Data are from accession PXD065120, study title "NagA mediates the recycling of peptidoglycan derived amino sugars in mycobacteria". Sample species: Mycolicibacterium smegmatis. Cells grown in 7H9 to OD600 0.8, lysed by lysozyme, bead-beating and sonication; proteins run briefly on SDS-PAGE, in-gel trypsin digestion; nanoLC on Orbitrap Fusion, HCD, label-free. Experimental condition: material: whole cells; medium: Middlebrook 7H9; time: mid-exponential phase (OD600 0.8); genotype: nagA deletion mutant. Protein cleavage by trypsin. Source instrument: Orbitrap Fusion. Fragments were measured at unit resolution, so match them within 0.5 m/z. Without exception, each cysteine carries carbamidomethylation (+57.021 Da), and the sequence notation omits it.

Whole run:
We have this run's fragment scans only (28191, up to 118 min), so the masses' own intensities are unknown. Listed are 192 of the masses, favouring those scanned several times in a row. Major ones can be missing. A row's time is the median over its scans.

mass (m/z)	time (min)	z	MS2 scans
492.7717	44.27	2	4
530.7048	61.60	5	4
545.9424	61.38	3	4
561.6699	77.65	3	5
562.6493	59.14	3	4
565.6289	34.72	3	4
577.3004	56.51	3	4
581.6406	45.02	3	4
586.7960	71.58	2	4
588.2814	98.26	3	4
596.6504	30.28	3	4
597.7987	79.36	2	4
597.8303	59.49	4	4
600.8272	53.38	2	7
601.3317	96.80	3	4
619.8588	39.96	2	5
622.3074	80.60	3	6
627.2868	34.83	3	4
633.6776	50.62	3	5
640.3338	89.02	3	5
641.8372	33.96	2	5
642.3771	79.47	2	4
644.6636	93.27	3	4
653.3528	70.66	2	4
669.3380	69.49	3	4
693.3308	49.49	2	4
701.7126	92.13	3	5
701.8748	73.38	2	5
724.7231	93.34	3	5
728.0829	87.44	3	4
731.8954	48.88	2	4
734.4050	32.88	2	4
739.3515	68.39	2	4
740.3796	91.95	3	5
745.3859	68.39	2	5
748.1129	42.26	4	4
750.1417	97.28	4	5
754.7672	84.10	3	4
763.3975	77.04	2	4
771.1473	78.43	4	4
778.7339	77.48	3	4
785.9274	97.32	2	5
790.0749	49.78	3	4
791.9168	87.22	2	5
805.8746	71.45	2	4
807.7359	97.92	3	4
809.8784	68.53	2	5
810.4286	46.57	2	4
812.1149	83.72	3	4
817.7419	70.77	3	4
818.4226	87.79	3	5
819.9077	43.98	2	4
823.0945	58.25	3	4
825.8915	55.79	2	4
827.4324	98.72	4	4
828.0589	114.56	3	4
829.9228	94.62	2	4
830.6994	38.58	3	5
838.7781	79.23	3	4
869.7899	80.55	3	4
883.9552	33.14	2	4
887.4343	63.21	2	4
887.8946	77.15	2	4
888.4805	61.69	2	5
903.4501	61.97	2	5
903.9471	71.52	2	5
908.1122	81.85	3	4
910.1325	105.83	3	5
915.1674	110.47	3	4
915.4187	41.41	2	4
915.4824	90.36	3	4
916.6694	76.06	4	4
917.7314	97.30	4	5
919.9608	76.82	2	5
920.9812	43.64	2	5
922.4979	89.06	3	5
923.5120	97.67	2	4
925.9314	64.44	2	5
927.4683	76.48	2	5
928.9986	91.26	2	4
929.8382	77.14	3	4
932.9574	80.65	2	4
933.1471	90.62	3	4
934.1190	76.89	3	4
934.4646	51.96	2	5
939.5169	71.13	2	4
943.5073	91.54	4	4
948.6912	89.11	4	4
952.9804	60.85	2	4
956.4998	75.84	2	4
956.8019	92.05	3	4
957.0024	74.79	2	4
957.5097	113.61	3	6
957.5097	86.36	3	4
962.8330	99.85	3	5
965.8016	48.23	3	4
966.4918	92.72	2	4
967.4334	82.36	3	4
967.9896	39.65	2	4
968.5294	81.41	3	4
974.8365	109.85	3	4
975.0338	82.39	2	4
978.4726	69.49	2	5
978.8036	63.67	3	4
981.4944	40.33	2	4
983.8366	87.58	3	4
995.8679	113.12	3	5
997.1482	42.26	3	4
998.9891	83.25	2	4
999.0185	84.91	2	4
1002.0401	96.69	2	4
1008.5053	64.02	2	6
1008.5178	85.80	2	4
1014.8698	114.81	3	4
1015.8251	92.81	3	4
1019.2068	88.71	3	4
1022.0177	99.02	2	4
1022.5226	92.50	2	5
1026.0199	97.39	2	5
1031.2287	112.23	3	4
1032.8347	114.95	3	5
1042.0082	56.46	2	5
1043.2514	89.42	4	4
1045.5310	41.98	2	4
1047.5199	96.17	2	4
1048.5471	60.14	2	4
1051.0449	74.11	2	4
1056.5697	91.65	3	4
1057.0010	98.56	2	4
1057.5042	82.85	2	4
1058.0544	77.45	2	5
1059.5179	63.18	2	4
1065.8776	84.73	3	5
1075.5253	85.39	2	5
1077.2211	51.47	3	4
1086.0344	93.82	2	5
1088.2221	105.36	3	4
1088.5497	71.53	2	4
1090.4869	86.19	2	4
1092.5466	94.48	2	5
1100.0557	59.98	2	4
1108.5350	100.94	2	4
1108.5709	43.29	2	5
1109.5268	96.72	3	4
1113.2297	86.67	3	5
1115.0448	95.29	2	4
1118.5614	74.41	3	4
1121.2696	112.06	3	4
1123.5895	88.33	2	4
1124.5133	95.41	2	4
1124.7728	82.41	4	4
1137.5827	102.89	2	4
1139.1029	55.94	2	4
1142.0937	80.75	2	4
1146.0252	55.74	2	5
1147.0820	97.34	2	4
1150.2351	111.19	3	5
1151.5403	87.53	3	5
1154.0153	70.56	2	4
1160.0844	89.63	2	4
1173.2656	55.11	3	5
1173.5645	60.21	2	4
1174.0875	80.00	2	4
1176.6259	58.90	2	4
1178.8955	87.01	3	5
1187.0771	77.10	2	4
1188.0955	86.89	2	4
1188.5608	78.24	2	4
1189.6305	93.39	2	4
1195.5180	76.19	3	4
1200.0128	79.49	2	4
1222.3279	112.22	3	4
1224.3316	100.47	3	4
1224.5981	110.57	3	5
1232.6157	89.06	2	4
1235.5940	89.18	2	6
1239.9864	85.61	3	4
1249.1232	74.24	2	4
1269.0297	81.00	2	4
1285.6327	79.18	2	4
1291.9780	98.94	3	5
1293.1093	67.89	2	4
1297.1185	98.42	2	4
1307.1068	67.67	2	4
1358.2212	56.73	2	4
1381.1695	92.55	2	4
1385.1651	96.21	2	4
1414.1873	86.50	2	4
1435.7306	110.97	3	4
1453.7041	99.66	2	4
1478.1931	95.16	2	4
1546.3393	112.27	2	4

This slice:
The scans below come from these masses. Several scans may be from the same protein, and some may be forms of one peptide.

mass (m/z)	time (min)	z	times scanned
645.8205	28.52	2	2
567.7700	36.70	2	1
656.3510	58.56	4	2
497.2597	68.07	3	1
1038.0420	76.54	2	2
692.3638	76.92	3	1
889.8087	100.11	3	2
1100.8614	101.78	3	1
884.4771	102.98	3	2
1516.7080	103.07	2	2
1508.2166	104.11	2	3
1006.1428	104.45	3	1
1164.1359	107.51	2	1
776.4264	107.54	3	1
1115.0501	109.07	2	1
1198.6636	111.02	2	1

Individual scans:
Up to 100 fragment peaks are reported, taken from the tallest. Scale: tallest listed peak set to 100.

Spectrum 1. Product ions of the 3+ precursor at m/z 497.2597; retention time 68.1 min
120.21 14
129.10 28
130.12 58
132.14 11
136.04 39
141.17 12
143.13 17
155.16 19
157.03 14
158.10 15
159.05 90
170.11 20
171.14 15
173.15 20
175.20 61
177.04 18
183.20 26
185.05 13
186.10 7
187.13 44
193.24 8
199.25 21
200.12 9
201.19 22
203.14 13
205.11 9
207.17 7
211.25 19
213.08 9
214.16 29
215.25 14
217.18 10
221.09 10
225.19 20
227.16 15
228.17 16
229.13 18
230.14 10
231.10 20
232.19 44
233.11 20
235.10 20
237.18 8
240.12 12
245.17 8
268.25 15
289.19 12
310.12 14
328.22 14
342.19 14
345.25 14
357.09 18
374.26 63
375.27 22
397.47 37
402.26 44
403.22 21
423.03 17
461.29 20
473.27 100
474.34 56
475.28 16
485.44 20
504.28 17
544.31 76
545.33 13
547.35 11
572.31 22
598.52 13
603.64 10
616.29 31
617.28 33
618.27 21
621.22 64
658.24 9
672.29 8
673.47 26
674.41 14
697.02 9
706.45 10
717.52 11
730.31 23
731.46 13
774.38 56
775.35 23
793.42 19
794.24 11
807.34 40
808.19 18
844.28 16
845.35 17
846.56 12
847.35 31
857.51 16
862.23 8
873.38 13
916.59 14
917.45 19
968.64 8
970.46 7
Hits:
  ADYGPLVTEAALNR	0.99
Assigned peaks: 136.04 [imm. Y] | 158.10 [y1-NH3] | 159.05 [a2] | 175.20 [y1] | 187.13 [b2] | 237.18 [y4++] | 289.19 [y2] | 402.26 [y3] | 473.27 [y4] | 504.28 [b5] | 544.31 [y5] | 545.33 [y5 iso1] | 617.28 [b6] | 673.47 [y6] | 674.41 [y6 iso1] | 774.38 [y7] | 775.35 [y7 iso1] | 873.38 [y8]

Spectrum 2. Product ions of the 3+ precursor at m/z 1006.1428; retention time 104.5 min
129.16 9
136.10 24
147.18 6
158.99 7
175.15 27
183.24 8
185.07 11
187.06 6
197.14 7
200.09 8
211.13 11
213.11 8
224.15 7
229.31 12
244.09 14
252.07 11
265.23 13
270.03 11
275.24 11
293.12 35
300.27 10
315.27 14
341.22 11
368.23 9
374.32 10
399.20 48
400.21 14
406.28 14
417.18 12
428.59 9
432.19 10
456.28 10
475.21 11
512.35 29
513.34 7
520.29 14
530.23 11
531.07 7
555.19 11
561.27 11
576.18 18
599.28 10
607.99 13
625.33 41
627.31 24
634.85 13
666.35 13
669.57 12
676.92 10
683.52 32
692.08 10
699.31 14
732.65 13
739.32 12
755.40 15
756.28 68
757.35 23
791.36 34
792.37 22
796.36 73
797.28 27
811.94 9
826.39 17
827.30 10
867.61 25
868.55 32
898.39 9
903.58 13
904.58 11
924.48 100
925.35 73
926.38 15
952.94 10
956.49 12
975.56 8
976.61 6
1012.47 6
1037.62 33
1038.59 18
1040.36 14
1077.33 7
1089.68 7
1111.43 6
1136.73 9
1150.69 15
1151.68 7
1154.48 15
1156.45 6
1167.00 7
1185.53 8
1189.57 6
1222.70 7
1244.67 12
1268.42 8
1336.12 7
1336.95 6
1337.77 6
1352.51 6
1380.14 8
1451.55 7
Hits:
  NHM(ox)IIMPDADLDQAVDALIGAGYGSAGER	0.99
Assigned peaks: 136.10 [imm. Y] | 175.15 [y1] | 200.09 [b3++] | 224.15 [a2] | 252.07 [b2] | 399.20 [b3] | 400.21 [b3 iso1] | 432.19 [y4] | 512.35 [b4] | 513.34 [b4 iso1] | 520.29 [b9++] | 576.18 [y6] | 625.33 [b5] | 692.08 [b12++] | 739.32 [y7] | 756.28 [b6] | 757.35 [b6 iso1] | 791.36 [b14++] | 796.36 [y8] | 797.28 [y8 iso1] | 867.61 [y9] | 898.39 [b16++] | 924.48 [y10] | 925.35 [y10 iso1] | 1037.62 [y11] | 1038.59 [y11 iso1] | 1111.43 [b21++] | 1150.69 [y12] | 1151.68 [y12 iso1] | 1154.48 [b10] | 1451.55 [y28++]

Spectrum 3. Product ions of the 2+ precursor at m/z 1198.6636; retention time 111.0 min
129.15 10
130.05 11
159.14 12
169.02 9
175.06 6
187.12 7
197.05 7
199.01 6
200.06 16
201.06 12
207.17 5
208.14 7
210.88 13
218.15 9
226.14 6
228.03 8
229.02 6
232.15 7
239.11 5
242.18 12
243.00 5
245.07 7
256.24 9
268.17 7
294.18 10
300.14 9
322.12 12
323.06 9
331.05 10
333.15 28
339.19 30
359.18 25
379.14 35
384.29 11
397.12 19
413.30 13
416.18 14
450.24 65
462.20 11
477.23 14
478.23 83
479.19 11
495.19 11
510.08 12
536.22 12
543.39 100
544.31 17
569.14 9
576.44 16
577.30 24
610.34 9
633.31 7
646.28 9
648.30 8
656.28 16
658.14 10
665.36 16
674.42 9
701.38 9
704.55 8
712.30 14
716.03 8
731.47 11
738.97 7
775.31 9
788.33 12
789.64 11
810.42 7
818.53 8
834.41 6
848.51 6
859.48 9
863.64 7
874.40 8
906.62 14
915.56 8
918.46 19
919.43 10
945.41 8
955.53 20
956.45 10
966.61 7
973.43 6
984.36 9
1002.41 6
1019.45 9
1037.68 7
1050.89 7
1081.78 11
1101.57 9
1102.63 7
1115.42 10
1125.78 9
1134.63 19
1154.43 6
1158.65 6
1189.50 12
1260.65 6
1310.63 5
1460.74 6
Hits:
  QPLGVVAGITPFNFPAMIPLWK	0.99
Assigned peaks: 129.15 [y1-H2O] | 130.05 [y1-NH3] | 159.14 [imm. W] | 208.14 [b2-H2O] | 226.14 [b2] | 322.12 [b3-NH3] | 333.15 [y2] | 339.19 [b3] | 379.14 [b4-NH3] | 477.23 [b5-H2O] | 478.23 [b5-NH3] | 479.19 [b5-NH3 iso1] | 495.19 [b5] | 543.39 [y4] | 544.31 [y4 iso1] | 577.30 [b6-NH3] | 648.30 [b7-NH3] | 656.28 [y5] | 665.36 [b7] | 818.53 [b9-NH3] | 918.46 [b10-H2O] | 955.53 [y8] | 956.45 [y8 iso1] | 1102.63 [y9] | 1134.63 [y21++] | 1189.50 [parent-H2O++] | 1460.74 [y12]

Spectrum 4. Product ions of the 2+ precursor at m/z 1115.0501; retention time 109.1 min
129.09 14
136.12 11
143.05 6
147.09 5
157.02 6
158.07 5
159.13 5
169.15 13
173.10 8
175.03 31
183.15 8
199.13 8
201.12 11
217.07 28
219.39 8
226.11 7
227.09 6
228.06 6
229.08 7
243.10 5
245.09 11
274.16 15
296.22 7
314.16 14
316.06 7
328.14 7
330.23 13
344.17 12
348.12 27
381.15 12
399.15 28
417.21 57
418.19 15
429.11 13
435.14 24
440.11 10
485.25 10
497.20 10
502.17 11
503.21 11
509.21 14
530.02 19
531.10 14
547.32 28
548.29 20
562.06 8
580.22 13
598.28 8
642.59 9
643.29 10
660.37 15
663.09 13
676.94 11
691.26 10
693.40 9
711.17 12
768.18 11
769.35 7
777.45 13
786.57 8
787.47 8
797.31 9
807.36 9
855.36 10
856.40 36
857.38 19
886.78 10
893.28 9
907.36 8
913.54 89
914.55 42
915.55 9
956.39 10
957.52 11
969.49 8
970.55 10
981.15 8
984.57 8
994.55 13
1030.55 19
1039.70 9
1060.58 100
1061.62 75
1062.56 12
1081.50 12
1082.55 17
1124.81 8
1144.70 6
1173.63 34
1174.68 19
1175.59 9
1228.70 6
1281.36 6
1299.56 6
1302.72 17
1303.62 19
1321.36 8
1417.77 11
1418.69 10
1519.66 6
Hits:
  TDMSIYTDEIFGPVLCIVR	0.99
Assigned peaks: 136.12 [imm. Y] | 157.02 [y1-H2O] | 175.03 [y1] | 199.13 [b2-H2O] | 217.07 [b2] | 274.16 [y2] | 348.12 [b3] | 417.21 [b4-H2O] | 418.19 [b4-H2O iso1] | 435.14 [b4] | 547.32 [y4] | 660.37 [y5] | 711.17 [b6] | 856.40 [y7] | 857.38 [y7 iso1] | 913.54 [y8] | 914.55 [y8 iso1] | 1060.58 [y9] | 1061.62 [y9 iso1] | 1173.63 [y10] | 1174.68 [y10 iso1] | 1299.56 [b11-NH3] | 1302.72 [y11] | 1417.77 [y12] | 1418.69 [y12 iso1]

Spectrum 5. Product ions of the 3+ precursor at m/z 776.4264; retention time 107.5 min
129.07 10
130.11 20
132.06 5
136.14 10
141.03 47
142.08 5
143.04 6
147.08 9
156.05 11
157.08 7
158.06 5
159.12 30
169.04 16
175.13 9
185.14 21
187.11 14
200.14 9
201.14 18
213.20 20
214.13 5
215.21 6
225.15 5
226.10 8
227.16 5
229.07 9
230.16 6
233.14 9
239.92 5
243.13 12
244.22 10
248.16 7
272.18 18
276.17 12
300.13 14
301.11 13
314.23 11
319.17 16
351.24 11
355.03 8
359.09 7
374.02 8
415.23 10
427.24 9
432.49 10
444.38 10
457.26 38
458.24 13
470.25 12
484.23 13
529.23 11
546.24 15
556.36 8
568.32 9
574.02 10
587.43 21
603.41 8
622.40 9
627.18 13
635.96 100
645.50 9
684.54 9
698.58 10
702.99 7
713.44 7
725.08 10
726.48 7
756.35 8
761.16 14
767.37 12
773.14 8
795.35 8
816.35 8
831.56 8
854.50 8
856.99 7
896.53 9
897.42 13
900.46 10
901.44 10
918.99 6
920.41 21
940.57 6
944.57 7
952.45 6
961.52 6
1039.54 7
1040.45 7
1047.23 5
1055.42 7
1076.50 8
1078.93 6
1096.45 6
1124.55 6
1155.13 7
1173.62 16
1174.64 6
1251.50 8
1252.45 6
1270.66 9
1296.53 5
Hits:
  LAELFIEAGLPPGVFQVVQGDK	0.99
Assigned peaks: 129.07 [y1-H2O] | 130.11 [y1-NH3] | 147.08 [y1] | 185.14 [b2] | 314.23 [b3] | 319.17 [y3] | 427.24 [b4] | 529.23 [y5-NH3] | 546.24 [y5] | 556.36 [b5-H2O] | 587.43 [y11++] | 635.96 [y12++] | 816.35 [b7] | 920.41 [y8] | 944.57 [b9] | 1039.54 [b10-H2O] | 1076.50 [y10] | 1173.62 [y11] | 1174.64 [y11 iso1] | 1270.66 [y12]

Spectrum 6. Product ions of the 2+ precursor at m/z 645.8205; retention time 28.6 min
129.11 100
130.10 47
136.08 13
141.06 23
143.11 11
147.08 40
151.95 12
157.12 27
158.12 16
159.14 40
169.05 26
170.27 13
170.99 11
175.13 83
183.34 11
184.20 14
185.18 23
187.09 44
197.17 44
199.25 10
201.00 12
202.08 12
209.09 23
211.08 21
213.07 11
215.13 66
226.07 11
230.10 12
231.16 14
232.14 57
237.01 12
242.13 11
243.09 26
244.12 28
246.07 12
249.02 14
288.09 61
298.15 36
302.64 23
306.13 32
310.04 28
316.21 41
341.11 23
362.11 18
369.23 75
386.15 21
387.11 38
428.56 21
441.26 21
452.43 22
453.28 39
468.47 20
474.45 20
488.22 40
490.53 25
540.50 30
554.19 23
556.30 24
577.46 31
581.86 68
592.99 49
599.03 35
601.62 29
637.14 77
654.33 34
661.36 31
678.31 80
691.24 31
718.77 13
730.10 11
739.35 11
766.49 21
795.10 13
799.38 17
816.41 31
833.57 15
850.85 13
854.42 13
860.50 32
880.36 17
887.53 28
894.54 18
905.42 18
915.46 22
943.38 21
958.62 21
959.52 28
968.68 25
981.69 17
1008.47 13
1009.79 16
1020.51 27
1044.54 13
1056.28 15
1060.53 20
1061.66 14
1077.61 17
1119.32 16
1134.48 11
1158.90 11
Hits:
  EWAAYNPQRR	0.80
Assigned peaks: 136.08 [imm. Y] | 157.12 [y1-H2O] | 159.14 [imm. W] | 175.13 [y1] | 288.09 [a2] | 298.15 [b2-H2O] | 316.21 [b2] | 369.23 [b3-H2O] | 387.11 [b3] | 488.22 [y8++] | 556.30 [y4] | 637.14 [parent-H2O++] | 833.57 [y6] | 943.38 [b8-NH3]

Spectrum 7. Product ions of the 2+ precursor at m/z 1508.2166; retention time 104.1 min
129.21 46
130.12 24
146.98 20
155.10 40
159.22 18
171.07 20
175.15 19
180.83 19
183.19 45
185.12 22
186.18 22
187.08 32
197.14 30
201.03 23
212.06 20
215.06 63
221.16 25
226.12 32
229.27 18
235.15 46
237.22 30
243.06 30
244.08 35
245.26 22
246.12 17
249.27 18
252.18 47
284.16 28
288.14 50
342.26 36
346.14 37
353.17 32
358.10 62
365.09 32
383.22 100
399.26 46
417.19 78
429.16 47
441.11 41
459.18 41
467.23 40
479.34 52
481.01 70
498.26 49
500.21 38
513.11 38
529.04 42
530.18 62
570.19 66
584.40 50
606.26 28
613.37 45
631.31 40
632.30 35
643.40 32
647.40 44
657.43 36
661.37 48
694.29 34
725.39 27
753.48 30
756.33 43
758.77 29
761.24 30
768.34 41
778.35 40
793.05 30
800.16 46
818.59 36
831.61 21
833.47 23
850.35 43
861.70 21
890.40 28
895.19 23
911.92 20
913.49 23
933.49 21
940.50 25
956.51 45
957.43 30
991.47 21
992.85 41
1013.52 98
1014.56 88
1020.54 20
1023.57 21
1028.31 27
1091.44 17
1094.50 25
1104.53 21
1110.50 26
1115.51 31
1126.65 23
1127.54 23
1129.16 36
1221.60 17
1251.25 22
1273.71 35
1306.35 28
Hits:
  ATDELTFDDQSLEGGYFIGPTLFDHVK	0.99
Assigned peaks: 146.98 [y1] | 155.10 [b2-H2O] | 246.12 [y2] | 288.14 [b3] | 383.22 [y3] | 417.19 [b4] | 498.26 [y4] | 530.18 [b5] | 631.31 [b6] | 778.35 [b7] | 940.50 [y17++] | 956.51 [y8] | 957.43 [y8 iso1] | 1013.52 [y9] | 1126.65 [y10] | 1273.71 [y11]

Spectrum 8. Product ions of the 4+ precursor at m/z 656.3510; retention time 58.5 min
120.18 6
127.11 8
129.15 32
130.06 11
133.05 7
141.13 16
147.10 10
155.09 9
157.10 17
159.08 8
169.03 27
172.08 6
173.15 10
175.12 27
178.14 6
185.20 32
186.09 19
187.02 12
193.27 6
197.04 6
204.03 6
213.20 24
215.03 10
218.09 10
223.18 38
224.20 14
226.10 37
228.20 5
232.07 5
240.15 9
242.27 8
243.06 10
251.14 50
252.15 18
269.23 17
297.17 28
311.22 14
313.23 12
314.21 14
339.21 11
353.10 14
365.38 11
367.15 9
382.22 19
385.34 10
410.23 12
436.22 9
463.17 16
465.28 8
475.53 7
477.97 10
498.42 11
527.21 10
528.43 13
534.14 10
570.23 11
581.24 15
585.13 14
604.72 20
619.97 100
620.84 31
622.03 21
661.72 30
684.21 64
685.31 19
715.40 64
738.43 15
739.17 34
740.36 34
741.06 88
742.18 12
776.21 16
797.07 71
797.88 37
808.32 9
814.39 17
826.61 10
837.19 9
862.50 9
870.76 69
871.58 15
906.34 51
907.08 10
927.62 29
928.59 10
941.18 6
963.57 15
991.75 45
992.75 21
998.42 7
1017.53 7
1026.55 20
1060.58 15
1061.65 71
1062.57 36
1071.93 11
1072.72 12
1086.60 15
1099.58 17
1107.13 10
Hits:
  AGPALACGNAFILKPSERDPSVPVR	0.99
Assigned peaks: 120.18 [imm. F] | 129.15 [b2] | 157.10 [y1-H2O] | 175.12 [y1] | 226.10 [b3] | 297.17 [b4] | 385.34 [y7++] | 410.23 [b5] | 619.97 [b13-H2O++ or y11++] | 661.72 [y18+++] | 684.21 [y12++] | 797.07 [y14++] | 870.76 [y15++] | 906.34 [y16++] | 927.62 [b18++] | 991.75 [y18++] | 1071.93 [y19++] | 1107.13 [y20++]

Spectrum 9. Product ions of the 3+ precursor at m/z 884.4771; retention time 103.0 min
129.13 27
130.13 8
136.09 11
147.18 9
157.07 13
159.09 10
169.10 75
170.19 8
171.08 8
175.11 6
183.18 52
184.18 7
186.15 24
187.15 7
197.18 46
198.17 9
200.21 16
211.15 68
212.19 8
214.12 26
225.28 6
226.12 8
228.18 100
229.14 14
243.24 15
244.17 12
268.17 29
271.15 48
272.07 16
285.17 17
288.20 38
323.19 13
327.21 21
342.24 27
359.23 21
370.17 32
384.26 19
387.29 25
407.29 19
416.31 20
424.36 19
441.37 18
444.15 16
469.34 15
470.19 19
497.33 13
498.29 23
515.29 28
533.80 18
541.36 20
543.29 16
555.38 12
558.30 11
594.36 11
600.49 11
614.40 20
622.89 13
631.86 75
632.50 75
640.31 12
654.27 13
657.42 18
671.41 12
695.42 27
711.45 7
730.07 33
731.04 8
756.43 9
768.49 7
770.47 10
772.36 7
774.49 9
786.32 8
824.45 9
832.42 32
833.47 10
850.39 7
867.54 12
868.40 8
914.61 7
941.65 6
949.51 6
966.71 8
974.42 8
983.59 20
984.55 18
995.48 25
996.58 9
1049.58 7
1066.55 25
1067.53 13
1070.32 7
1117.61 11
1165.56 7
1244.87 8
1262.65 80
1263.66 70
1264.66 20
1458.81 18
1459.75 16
Hits:
  VQVGMVGVNVPIPVPVAYHTFGGWK	0.99
Assigned peaks: 129.13 [y1-H2O] | 136.09 [imm. Y] | 147.18 [y1] | 159.09 [imm. W] | 200.21 [a2] | 211.15 [b2-NH3] | 228.18 [b2] | 327.21 [b3] | 384.26 [b4] | 497.33 [b5-H2O] | 498.29 [b5-NH3 or y8++] | 515.29 [b5] | 533.80 [y9++] | 594.36 [y5] | 614.40 [b6] | 631.86 [y11++] | 671.41 [b7] | 695.42 [y6 or b14++] | 730.07 [y13++] | 770.47 [b8] | 786.32 [y14++] | 832.42 [y7] | 833.47 [y7 iso1] | 941.65 [y17++] | 983.59 [b10] | 995.48 [y8] | 996.58 [y8 iso1] | 1049.58 [y9-NH3] | 1066.55 [y9] | 1067.53 [y9 iso1] | 1165.56 [y10] | 1262.65 [y11] | 1263.66 [y11 iso1] | 1458.81 [y13] | 1459.75 [y13 iso1]

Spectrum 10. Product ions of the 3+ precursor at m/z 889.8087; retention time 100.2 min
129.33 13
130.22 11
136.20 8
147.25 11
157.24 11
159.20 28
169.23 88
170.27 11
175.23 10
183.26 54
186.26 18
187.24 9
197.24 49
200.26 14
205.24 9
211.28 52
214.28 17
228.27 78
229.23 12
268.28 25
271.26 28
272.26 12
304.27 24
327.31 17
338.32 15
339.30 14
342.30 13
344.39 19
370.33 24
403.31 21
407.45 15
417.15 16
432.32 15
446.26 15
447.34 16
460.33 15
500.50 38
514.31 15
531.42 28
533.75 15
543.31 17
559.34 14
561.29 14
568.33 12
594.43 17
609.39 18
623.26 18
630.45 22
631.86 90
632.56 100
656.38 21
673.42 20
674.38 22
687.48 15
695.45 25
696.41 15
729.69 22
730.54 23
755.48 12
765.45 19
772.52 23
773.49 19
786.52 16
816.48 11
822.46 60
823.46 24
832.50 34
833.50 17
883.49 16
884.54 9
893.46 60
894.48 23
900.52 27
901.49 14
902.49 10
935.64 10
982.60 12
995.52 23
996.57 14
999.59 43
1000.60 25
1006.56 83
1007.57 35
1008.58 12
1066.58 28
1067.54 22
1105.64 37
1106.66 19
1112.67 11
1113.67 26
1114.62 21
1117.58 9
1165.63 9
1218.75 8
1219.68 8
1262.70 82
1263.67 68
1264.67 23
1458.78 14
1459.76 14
Relative to scan 9, this peptide measures about 15.99 Da heavier. Recurring here: that scan's y5, y7, y8, y9, y10, y11, y11++ and y13. Shifted by that mass: that scan's b5 to 531.42, b6 to 630.45, b7 to 687.48, b10 to 999.59.
Hits:
  VQVGM(ox)VGVNVPIPVPVAYHTFGGWK	0.99
Assigned peaks: 136.20 [imm. Y] | 147.25 [y1] | 159.20 [imm. W] | 200.26 [a2] | 228.27 [b2] | 327.31 [b3] | 447.34 [y4] | 500.50 [b10++] | 514.31 [b5-NH3] | 531.42 [b5] | 594.43 [y5] | 630.45 [b6] | 631.86 [y11++] | 687.48 [b7] | 695.45 [y6] | 696.41 [y6 iso1] | 786.52 [b8 or y14++] | 832.50 [y7] | 833.50 [y7 iso1] | 883.49 [b9-NH3] | 900.52 [b9] | 901.49 [b9 iso1] | 995.52 [y8] | 996.57 [y8 iso1] | 999.59 [b10] | 1000.60 [b10 iso1] | 1066.58 [y9] | 1067.54 [y9 iso1] | 1165.63 [y10] | 1262.70 [y11] | 1263.67 [y11 iso1] | 1458.78 [y13] | 1459.76 [y13 iso1]

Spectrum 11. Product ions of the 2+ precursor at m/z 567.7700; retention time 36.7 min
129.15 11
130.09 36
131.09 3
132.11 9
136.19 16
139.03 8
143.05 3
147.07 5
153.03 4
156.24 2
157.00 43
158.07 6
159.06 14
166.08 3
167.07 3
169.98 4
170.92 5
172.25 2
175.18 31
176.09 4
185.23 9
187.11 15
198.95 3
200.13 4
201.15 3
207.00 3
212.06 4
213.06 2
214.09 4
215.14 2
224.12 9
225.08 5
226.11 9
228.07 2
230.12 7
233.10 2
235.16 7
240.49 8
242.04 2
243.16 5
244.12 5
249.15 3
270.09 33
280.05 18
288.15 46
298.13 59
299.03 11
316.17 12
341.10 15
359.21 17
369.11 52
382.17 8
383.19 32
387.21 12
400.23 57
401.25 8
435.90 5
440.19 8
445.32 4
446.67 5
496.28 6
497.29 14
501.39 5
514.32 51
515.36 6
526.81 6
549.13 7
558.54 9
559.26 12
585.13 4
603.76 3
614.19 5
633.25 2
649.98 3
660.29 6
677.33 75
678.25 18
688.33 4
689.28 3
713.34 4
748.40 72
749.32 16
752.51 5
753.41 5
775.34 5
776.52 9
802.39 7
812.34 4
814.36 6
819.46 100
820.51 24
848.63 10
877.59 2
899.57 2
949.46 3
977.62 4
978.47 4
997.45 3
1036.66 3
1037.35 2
Hits:
  EWAAYNPQR	0.99
Assigned peaks: 136.19 [imm. Y] | 159.06 [imm. W] | 175.18 [y1] | 288.15 [a2] | 298.13 [b2-H2O] | 316.17 [b2] | 359.21 [a3] | 369.11 [b3-H2O] | 387.21 [b3] | 400.23 [y3] | 401.25 [y3 iso1] | 440.19 [b4-H2O] | 496.28 [y4-H2O] | 497.29 [y4-NH3] | 514.32 [y4] | 515.36 [y4 iso1] | 660.29 [y5-NH3] | 677.33 [y5] | 678.25 [y5 iso1] | 748.40 [y6] | 749.32 [y6 iso1] | 802.39 [y7-NH3] | 814.36 [b7-H2O] | 819.46 [y7] | 820.51 [y7 iso1]

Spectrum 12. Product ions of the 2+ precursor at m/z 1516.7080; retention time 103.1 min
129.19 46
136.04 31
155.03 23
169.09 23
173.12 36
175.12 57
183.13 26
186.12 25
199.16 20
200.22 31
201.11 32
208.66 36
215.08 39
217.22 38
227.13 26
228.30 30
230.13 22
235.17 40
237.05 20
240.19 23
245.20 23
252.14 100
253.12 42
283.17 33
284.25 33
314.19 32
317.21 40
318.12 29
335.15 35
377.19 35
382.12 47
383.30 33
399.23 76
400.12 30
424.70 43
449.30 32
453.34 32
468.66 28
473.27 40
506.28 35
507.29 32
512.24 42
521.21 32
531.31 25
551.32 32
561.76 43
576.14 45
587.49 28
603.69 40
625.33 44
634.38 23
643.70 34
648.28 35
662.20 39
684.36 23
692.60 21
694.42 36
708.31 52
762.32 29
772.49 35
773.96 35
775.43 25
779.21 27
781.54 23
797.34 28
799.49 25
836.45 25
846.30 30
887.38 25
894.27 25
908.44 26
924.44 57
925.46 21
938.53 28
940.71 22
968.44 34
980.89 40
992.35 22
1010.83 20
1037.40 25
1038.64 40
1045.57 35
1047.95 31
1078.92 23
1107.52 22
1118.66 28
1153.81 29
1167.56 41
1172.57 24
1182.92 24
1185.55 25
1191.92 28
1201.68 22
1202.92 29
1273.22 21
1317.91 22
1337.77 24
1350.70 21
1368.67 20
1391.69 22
Compared with scan 2, the neutral mass is about 15.99 Da heavier. Shared peaks include scan 2's b2, b3, b4, b5, y1 and y10. Moved by the same mass, divided by the ion's charge: scan 2's b6 to 772.49, b14++ to 799.49.
Hits:
  NHM(ox)IIM(ox)PDADLDQAVDALIGAGYGSAGER	0.90
Assigned peaks: 136.04 [imm. Y] | 175.12 [y1] | 252.14 [b2] | 382.12 [b3-NH3] | 399.23 [b3] | 512.24 [b4] | 625.33 [b5] | 772.49 [b6] | 799.49 [b14++] | 924.44 [y10] | 925.46 [y10 iso1] | 1037.40 [b9-H2O or y11] | 1317.91 [y26++]

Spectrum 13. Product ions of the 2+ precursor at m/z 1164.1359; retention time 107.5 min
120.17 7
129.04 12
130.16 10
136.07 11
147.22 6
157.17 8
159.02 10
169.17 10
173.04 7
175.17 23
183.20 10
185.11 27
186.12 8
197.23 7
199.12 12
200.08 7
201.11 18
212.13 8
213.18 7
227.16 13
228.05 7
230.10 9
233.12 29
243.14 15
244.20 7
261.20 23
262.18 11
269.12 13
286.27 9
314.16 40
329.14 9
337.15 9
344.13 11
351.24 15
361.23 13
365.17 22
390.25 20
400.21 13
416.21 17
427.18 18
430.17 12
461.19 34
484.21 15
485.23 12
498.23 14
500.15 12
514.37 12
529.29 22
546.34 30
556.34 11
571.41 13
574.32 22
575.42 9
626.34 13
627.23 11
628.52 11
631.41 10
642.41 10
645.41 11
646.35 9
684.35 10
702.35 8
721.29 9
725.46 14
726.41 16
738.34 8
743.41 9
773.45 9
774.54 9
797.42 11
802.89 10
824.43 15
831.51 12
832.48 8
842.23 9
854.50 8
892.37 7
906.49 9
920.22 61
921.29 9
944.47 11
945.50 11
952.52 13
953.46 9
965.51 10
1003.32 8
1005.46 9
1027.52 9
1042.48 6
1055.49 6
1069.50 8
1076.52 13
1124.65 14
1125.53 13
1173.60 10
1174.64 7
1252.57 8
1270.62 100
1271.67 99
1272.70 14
The same neutral mass as scan 5, in a different charge state and at about the same time. Recurring here: scan 5's b3, b4, b9, y1, y5, y10, y11 and y12.
Hits:
  LAELFIEAGLPPGVFQVVQGDK	0.99
Assigned peaks: 120.17 [imm. F] | 129.04 [y1-H2O] | 147.22 [y1] | 157.17 [a2] | 185.11 [b2] | 314.16 [b3] | 427.18 [b4] | 430.17 [y4-NH3] | 529.29 [y5-NH3] | 546.34 [y5] | 556.34 [b5-H2O] | 574.32 [b5] | 575.42 [b5 iso1] | 645.41 [y6] | 773.45 [y7] | 944.47 [b9] | 1076.52 [y10] | 1173.60 [y11] | 1174.64 [y11 iso1] | 1252.57 [y12-H2O] | 1270.62 [y12] | 1271.67 [y12 iso1]

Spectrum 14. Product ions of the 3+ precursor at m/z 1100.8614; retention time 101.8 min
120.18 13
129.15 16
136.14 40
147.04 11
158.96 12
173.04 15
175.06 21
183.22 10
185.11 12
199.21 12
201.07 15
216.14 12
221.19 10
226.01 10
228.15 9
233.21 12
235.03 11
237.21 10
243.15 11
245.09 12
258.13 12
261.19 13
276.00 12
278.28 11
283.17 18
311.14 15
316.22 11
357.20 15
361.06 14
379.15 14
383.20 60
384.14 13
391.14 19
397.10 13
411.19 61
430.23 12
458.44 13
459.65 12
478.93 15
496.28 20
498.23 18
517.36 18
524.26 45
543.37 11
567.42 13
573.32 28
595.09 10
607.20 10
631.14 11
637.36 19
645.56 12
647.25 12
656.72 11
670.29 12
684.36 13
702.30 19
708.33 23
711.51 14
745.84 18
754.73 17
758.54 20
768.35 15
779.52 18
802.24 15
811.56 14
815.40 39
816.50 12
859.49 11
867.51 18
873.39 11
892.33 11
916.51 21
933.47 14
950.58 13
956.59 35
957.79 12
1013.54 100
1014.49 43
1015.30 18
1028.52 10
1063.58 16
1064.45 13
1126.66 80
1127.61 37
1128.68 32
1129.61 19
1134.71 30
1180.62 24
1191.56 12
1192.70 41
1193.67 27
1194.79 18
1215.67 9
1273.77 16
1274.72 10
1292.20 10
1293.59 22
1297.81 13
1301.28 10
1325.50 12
Against scan 7, the neutral mass is about 285.14 Da heavier. The peaks in common include scan 7's y1, y3, y4, y8, y9, y10 and y11. Moved by the same mass: scan 7's b3 to 573.32 (b5 here), b4 to 702.30 (b6 here), b5 to 815.40 (b7 here), b6 to 916.51 (b8 here), b7 to 1063.58 (b9 here).
Hits:
  ERATDELTFDDQSLEGGYFIGPTLFDHVK	0.99
Assigned peaks: 120.18 [imm. F] | 129.15 [y1-H2O] | 136.14 [imm. Y] | 147.04 [y1] | 357.20 [b3] | 383.20 [y3] | 384.14 [y3 iso1] | 430.23 [a4 or y7++] | 478.93 [y8++] | 498.23 [y4] | 573.32 [b5] | 684.36 [b6-H2O] | 702.30 [b6] | 711.51 [b12++] | 758.54 [y6] | 811.56 [b14++] | 815.40 [b7] | 816.50 [b7 iso1] | 859.49 [y7] | 916.51 [b8] | 956.59 [y8] | 957.79 [y8 iso1] | 1013.54 [y9] | 1063.58 [b9] | 1064.45 [b9 iso1] | 1126.66 [y10] | 1127.61 [y10 iso1] | 1273.77 [y11] | 1274.72 [y11 iso1] | 1293.59 [b11]

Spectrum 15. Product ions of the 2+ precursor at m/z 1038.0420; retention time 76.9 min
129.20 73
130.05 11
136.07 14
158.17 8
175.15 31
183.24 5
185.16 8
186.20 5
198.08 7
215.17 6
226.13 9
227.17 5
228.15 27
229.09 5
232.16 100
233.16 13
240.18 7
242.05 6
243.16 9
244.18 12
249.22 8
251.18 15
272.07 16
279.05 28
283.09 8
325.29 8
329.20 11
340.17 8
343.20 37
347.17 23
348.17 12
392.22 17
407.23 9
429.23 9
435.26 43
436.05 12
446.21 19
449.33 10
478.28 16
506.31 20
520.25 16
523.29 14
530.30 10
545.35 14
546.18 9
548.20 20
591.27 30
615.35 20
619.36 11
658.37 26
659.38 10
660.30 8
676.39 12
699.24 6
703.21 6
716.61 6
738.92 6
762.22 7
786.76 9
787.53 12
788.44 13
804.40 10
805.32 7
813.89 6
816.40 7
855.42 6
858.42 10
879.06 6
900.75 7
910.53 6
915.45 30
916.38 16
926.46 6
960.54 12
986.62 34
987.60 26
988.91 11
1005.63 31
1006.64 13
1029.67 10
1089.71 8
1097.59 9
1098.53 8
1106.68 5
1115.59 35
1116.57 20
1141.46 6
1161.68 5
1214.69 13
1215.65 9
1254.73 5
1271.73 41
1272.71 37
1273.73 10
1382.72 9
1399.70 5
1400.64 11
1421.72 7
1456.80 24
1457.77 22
Hits:
  VKDYIGQGVEAGAELVVDGR	0.99
Assigned peaks: 136.07 [imm. Y] | 158.17 [y1-NH3] | 175.15 [y1] | 215.17 [y2-NH3] | 228.15 [b2] | 232.16 [y2] | 325.29 [b3-H2O] | 329.20 [y3-H2O] | 343.20 [b3] | 347.17 [y3] | 429.23 [y4-NH3] | 446.21 [y4] | 478.28 [a4] | 506.31 [b4] | 545.35 [y5] | 619.36 [b5] | 658.37 [y6 or b6-H2O] | 676.39 [b6] | 787.53 [y7] | 804.40 [b7] | 858.42 [y8] | 915.45 [y9] | 916.38 [y9 iso1] | 960.54 [b9] | 986.62 [y10] | 987.60 [y10 iso1] | 1089.71 [b10] | 1097.59 [y11-H2O] | 1115.59 [y11] | 1116.57 [y11 iso1] | 1214.69 [y12] | 1215.65 [y12 iso1] | 1254.73 [y13-NH3] | 1271.73 [y13] | 1272.71 [y13 iso1] | 1382.72 [y14-NH3] | 1400.64 [b14-NH3] | 1456.80 [y15] | 1457.77 [y15 iso1]

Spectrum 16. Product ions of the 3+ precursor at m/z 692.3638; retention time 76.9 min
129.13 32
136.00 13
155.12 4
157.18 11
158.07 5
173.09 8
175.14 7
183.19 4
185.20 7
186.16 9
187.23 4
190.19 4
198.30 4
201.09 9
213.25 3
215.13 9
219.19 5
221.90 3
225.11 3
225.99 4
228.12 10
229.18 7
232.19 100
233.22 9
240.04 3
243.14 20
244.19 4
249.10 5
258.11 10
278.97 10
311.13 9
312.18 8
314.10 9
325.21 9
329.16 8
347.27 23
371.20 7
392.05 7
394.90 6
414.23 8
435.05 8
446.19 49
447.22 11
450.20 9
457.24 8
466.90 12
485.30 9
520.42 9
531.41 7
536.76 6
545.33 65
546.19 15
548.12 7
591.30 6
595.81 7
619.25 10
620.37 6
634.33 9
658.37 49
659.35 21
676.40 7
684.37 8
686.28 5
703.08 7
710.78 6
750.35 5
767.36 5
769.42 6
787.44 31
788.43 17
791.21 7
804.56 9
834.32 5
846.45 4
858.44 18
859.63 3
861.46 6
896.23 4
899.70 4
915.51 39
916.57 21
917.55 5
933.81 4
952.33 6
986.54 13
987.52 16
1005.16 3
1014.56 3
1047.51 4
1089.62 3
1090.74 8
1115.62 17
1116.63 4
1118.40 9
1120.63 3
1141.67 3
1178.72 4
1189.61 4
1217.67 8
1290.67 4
Same neutral mass as scan 15, in a different charge state and at about the same time. The peaks in common include that scan's y3, y4, y5, y7, y8, y9, y10 and y11.
Hits:
  VKDYIGQGVEAGAELVVDGR	0.99
Assigned peaks: 136.00 [imm. Y] | 157.18 [y1-H2O] | 175.14 [y1] | 215.13 [y2-NH3] | 228.12 [b2] | 232.19 [y2] | 325.21 [b3-H2O] | 329.16 [y3-H2O] | 347.27 [y3] | 446.19 [y4] | 447.22 [y4 iso1] | 545.33 [y5] | 546.19 [y5 iso1] | 619.25 [b5] | 658.37 [y6] | 676.40 [b6] | 769.42 [y7-H2O] | 787.44 [y7] | 788.43 [y7 iso1] | 804.56 [b7] | 858.44 [y8] | 859.63 [y8 iso1] | 861.46 [b8] | 915.51 [y9] | 916.57 [y9 iso1] | 986.54 [y10] | 1089.62 [b10] | 1115.62 [y11] | 1116.63 [y11 iso1] | 1217.67 [b12]

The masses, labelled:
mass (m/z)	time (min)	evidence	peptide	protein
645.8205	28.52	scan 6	EWAAYNPQRR (uncertain)	mmsA, if the peptide is right
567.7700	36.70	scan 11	EWAAYNPQR	mmsA
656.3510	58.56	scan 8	AGPALACGNAFILKPSERDPSVPVR	mmsA
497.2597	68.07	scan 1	ADYGPLVTEAALNR	mmsA
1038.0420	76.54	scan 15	VKDYIGQGVEAGAELVVDGR	mmsA
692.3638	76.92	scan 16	VKDYIGQGVEAGAELVVDGR	mmsA
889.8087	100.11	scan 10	VQVGM(ox)VGVNVPIPVPVAYHTFGGWK	mmsA
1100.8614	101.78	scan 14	ERATDELTFDDQSLEGGYFIGPTLFDHVK	mmsA
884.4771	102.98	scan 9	VQVGMVGVNVPIPVPVAYHTFGGWK	mmsA
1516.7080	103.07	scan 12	NHM(ox)IIM(ox)PDADLDQAVDALIGAGYGSAGER	mmsA
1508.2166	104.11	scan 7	ATDELTFDDQSLEGGYFIGPTLFDHVK	mmsA
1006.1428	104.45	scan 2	NHM(ox)IIMPDADLDQAVDALIGAGYGSAGER	mmsA
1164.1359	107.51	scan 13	LAELFIEAGLPPGVFQVVQGDK	mmsA
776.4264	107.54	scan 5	LAELFIEAGLPPGVFQVVQGDK	mmsA
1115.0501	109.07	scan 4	TDMSIYTDEIFGPVLCIVR	mmsA
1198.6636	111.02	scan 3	QPLGVVAGITPFNFPAMIPLWK	mmsA

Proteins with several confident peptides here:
- Scans 1, 2, 3, 4, 5, 7, 8, 9, 10, 11, 12, 13, 14, 15 and 16: 11 peptides of methylmalonate-semialdehyde dehydrogenase (CoA acylating) (mmsA, I7F8Q0). These scans cover residues 57-65, 139-207, 253-281, 320-401 and 438-462 of its 506 residues. Scan 6 may belong here too.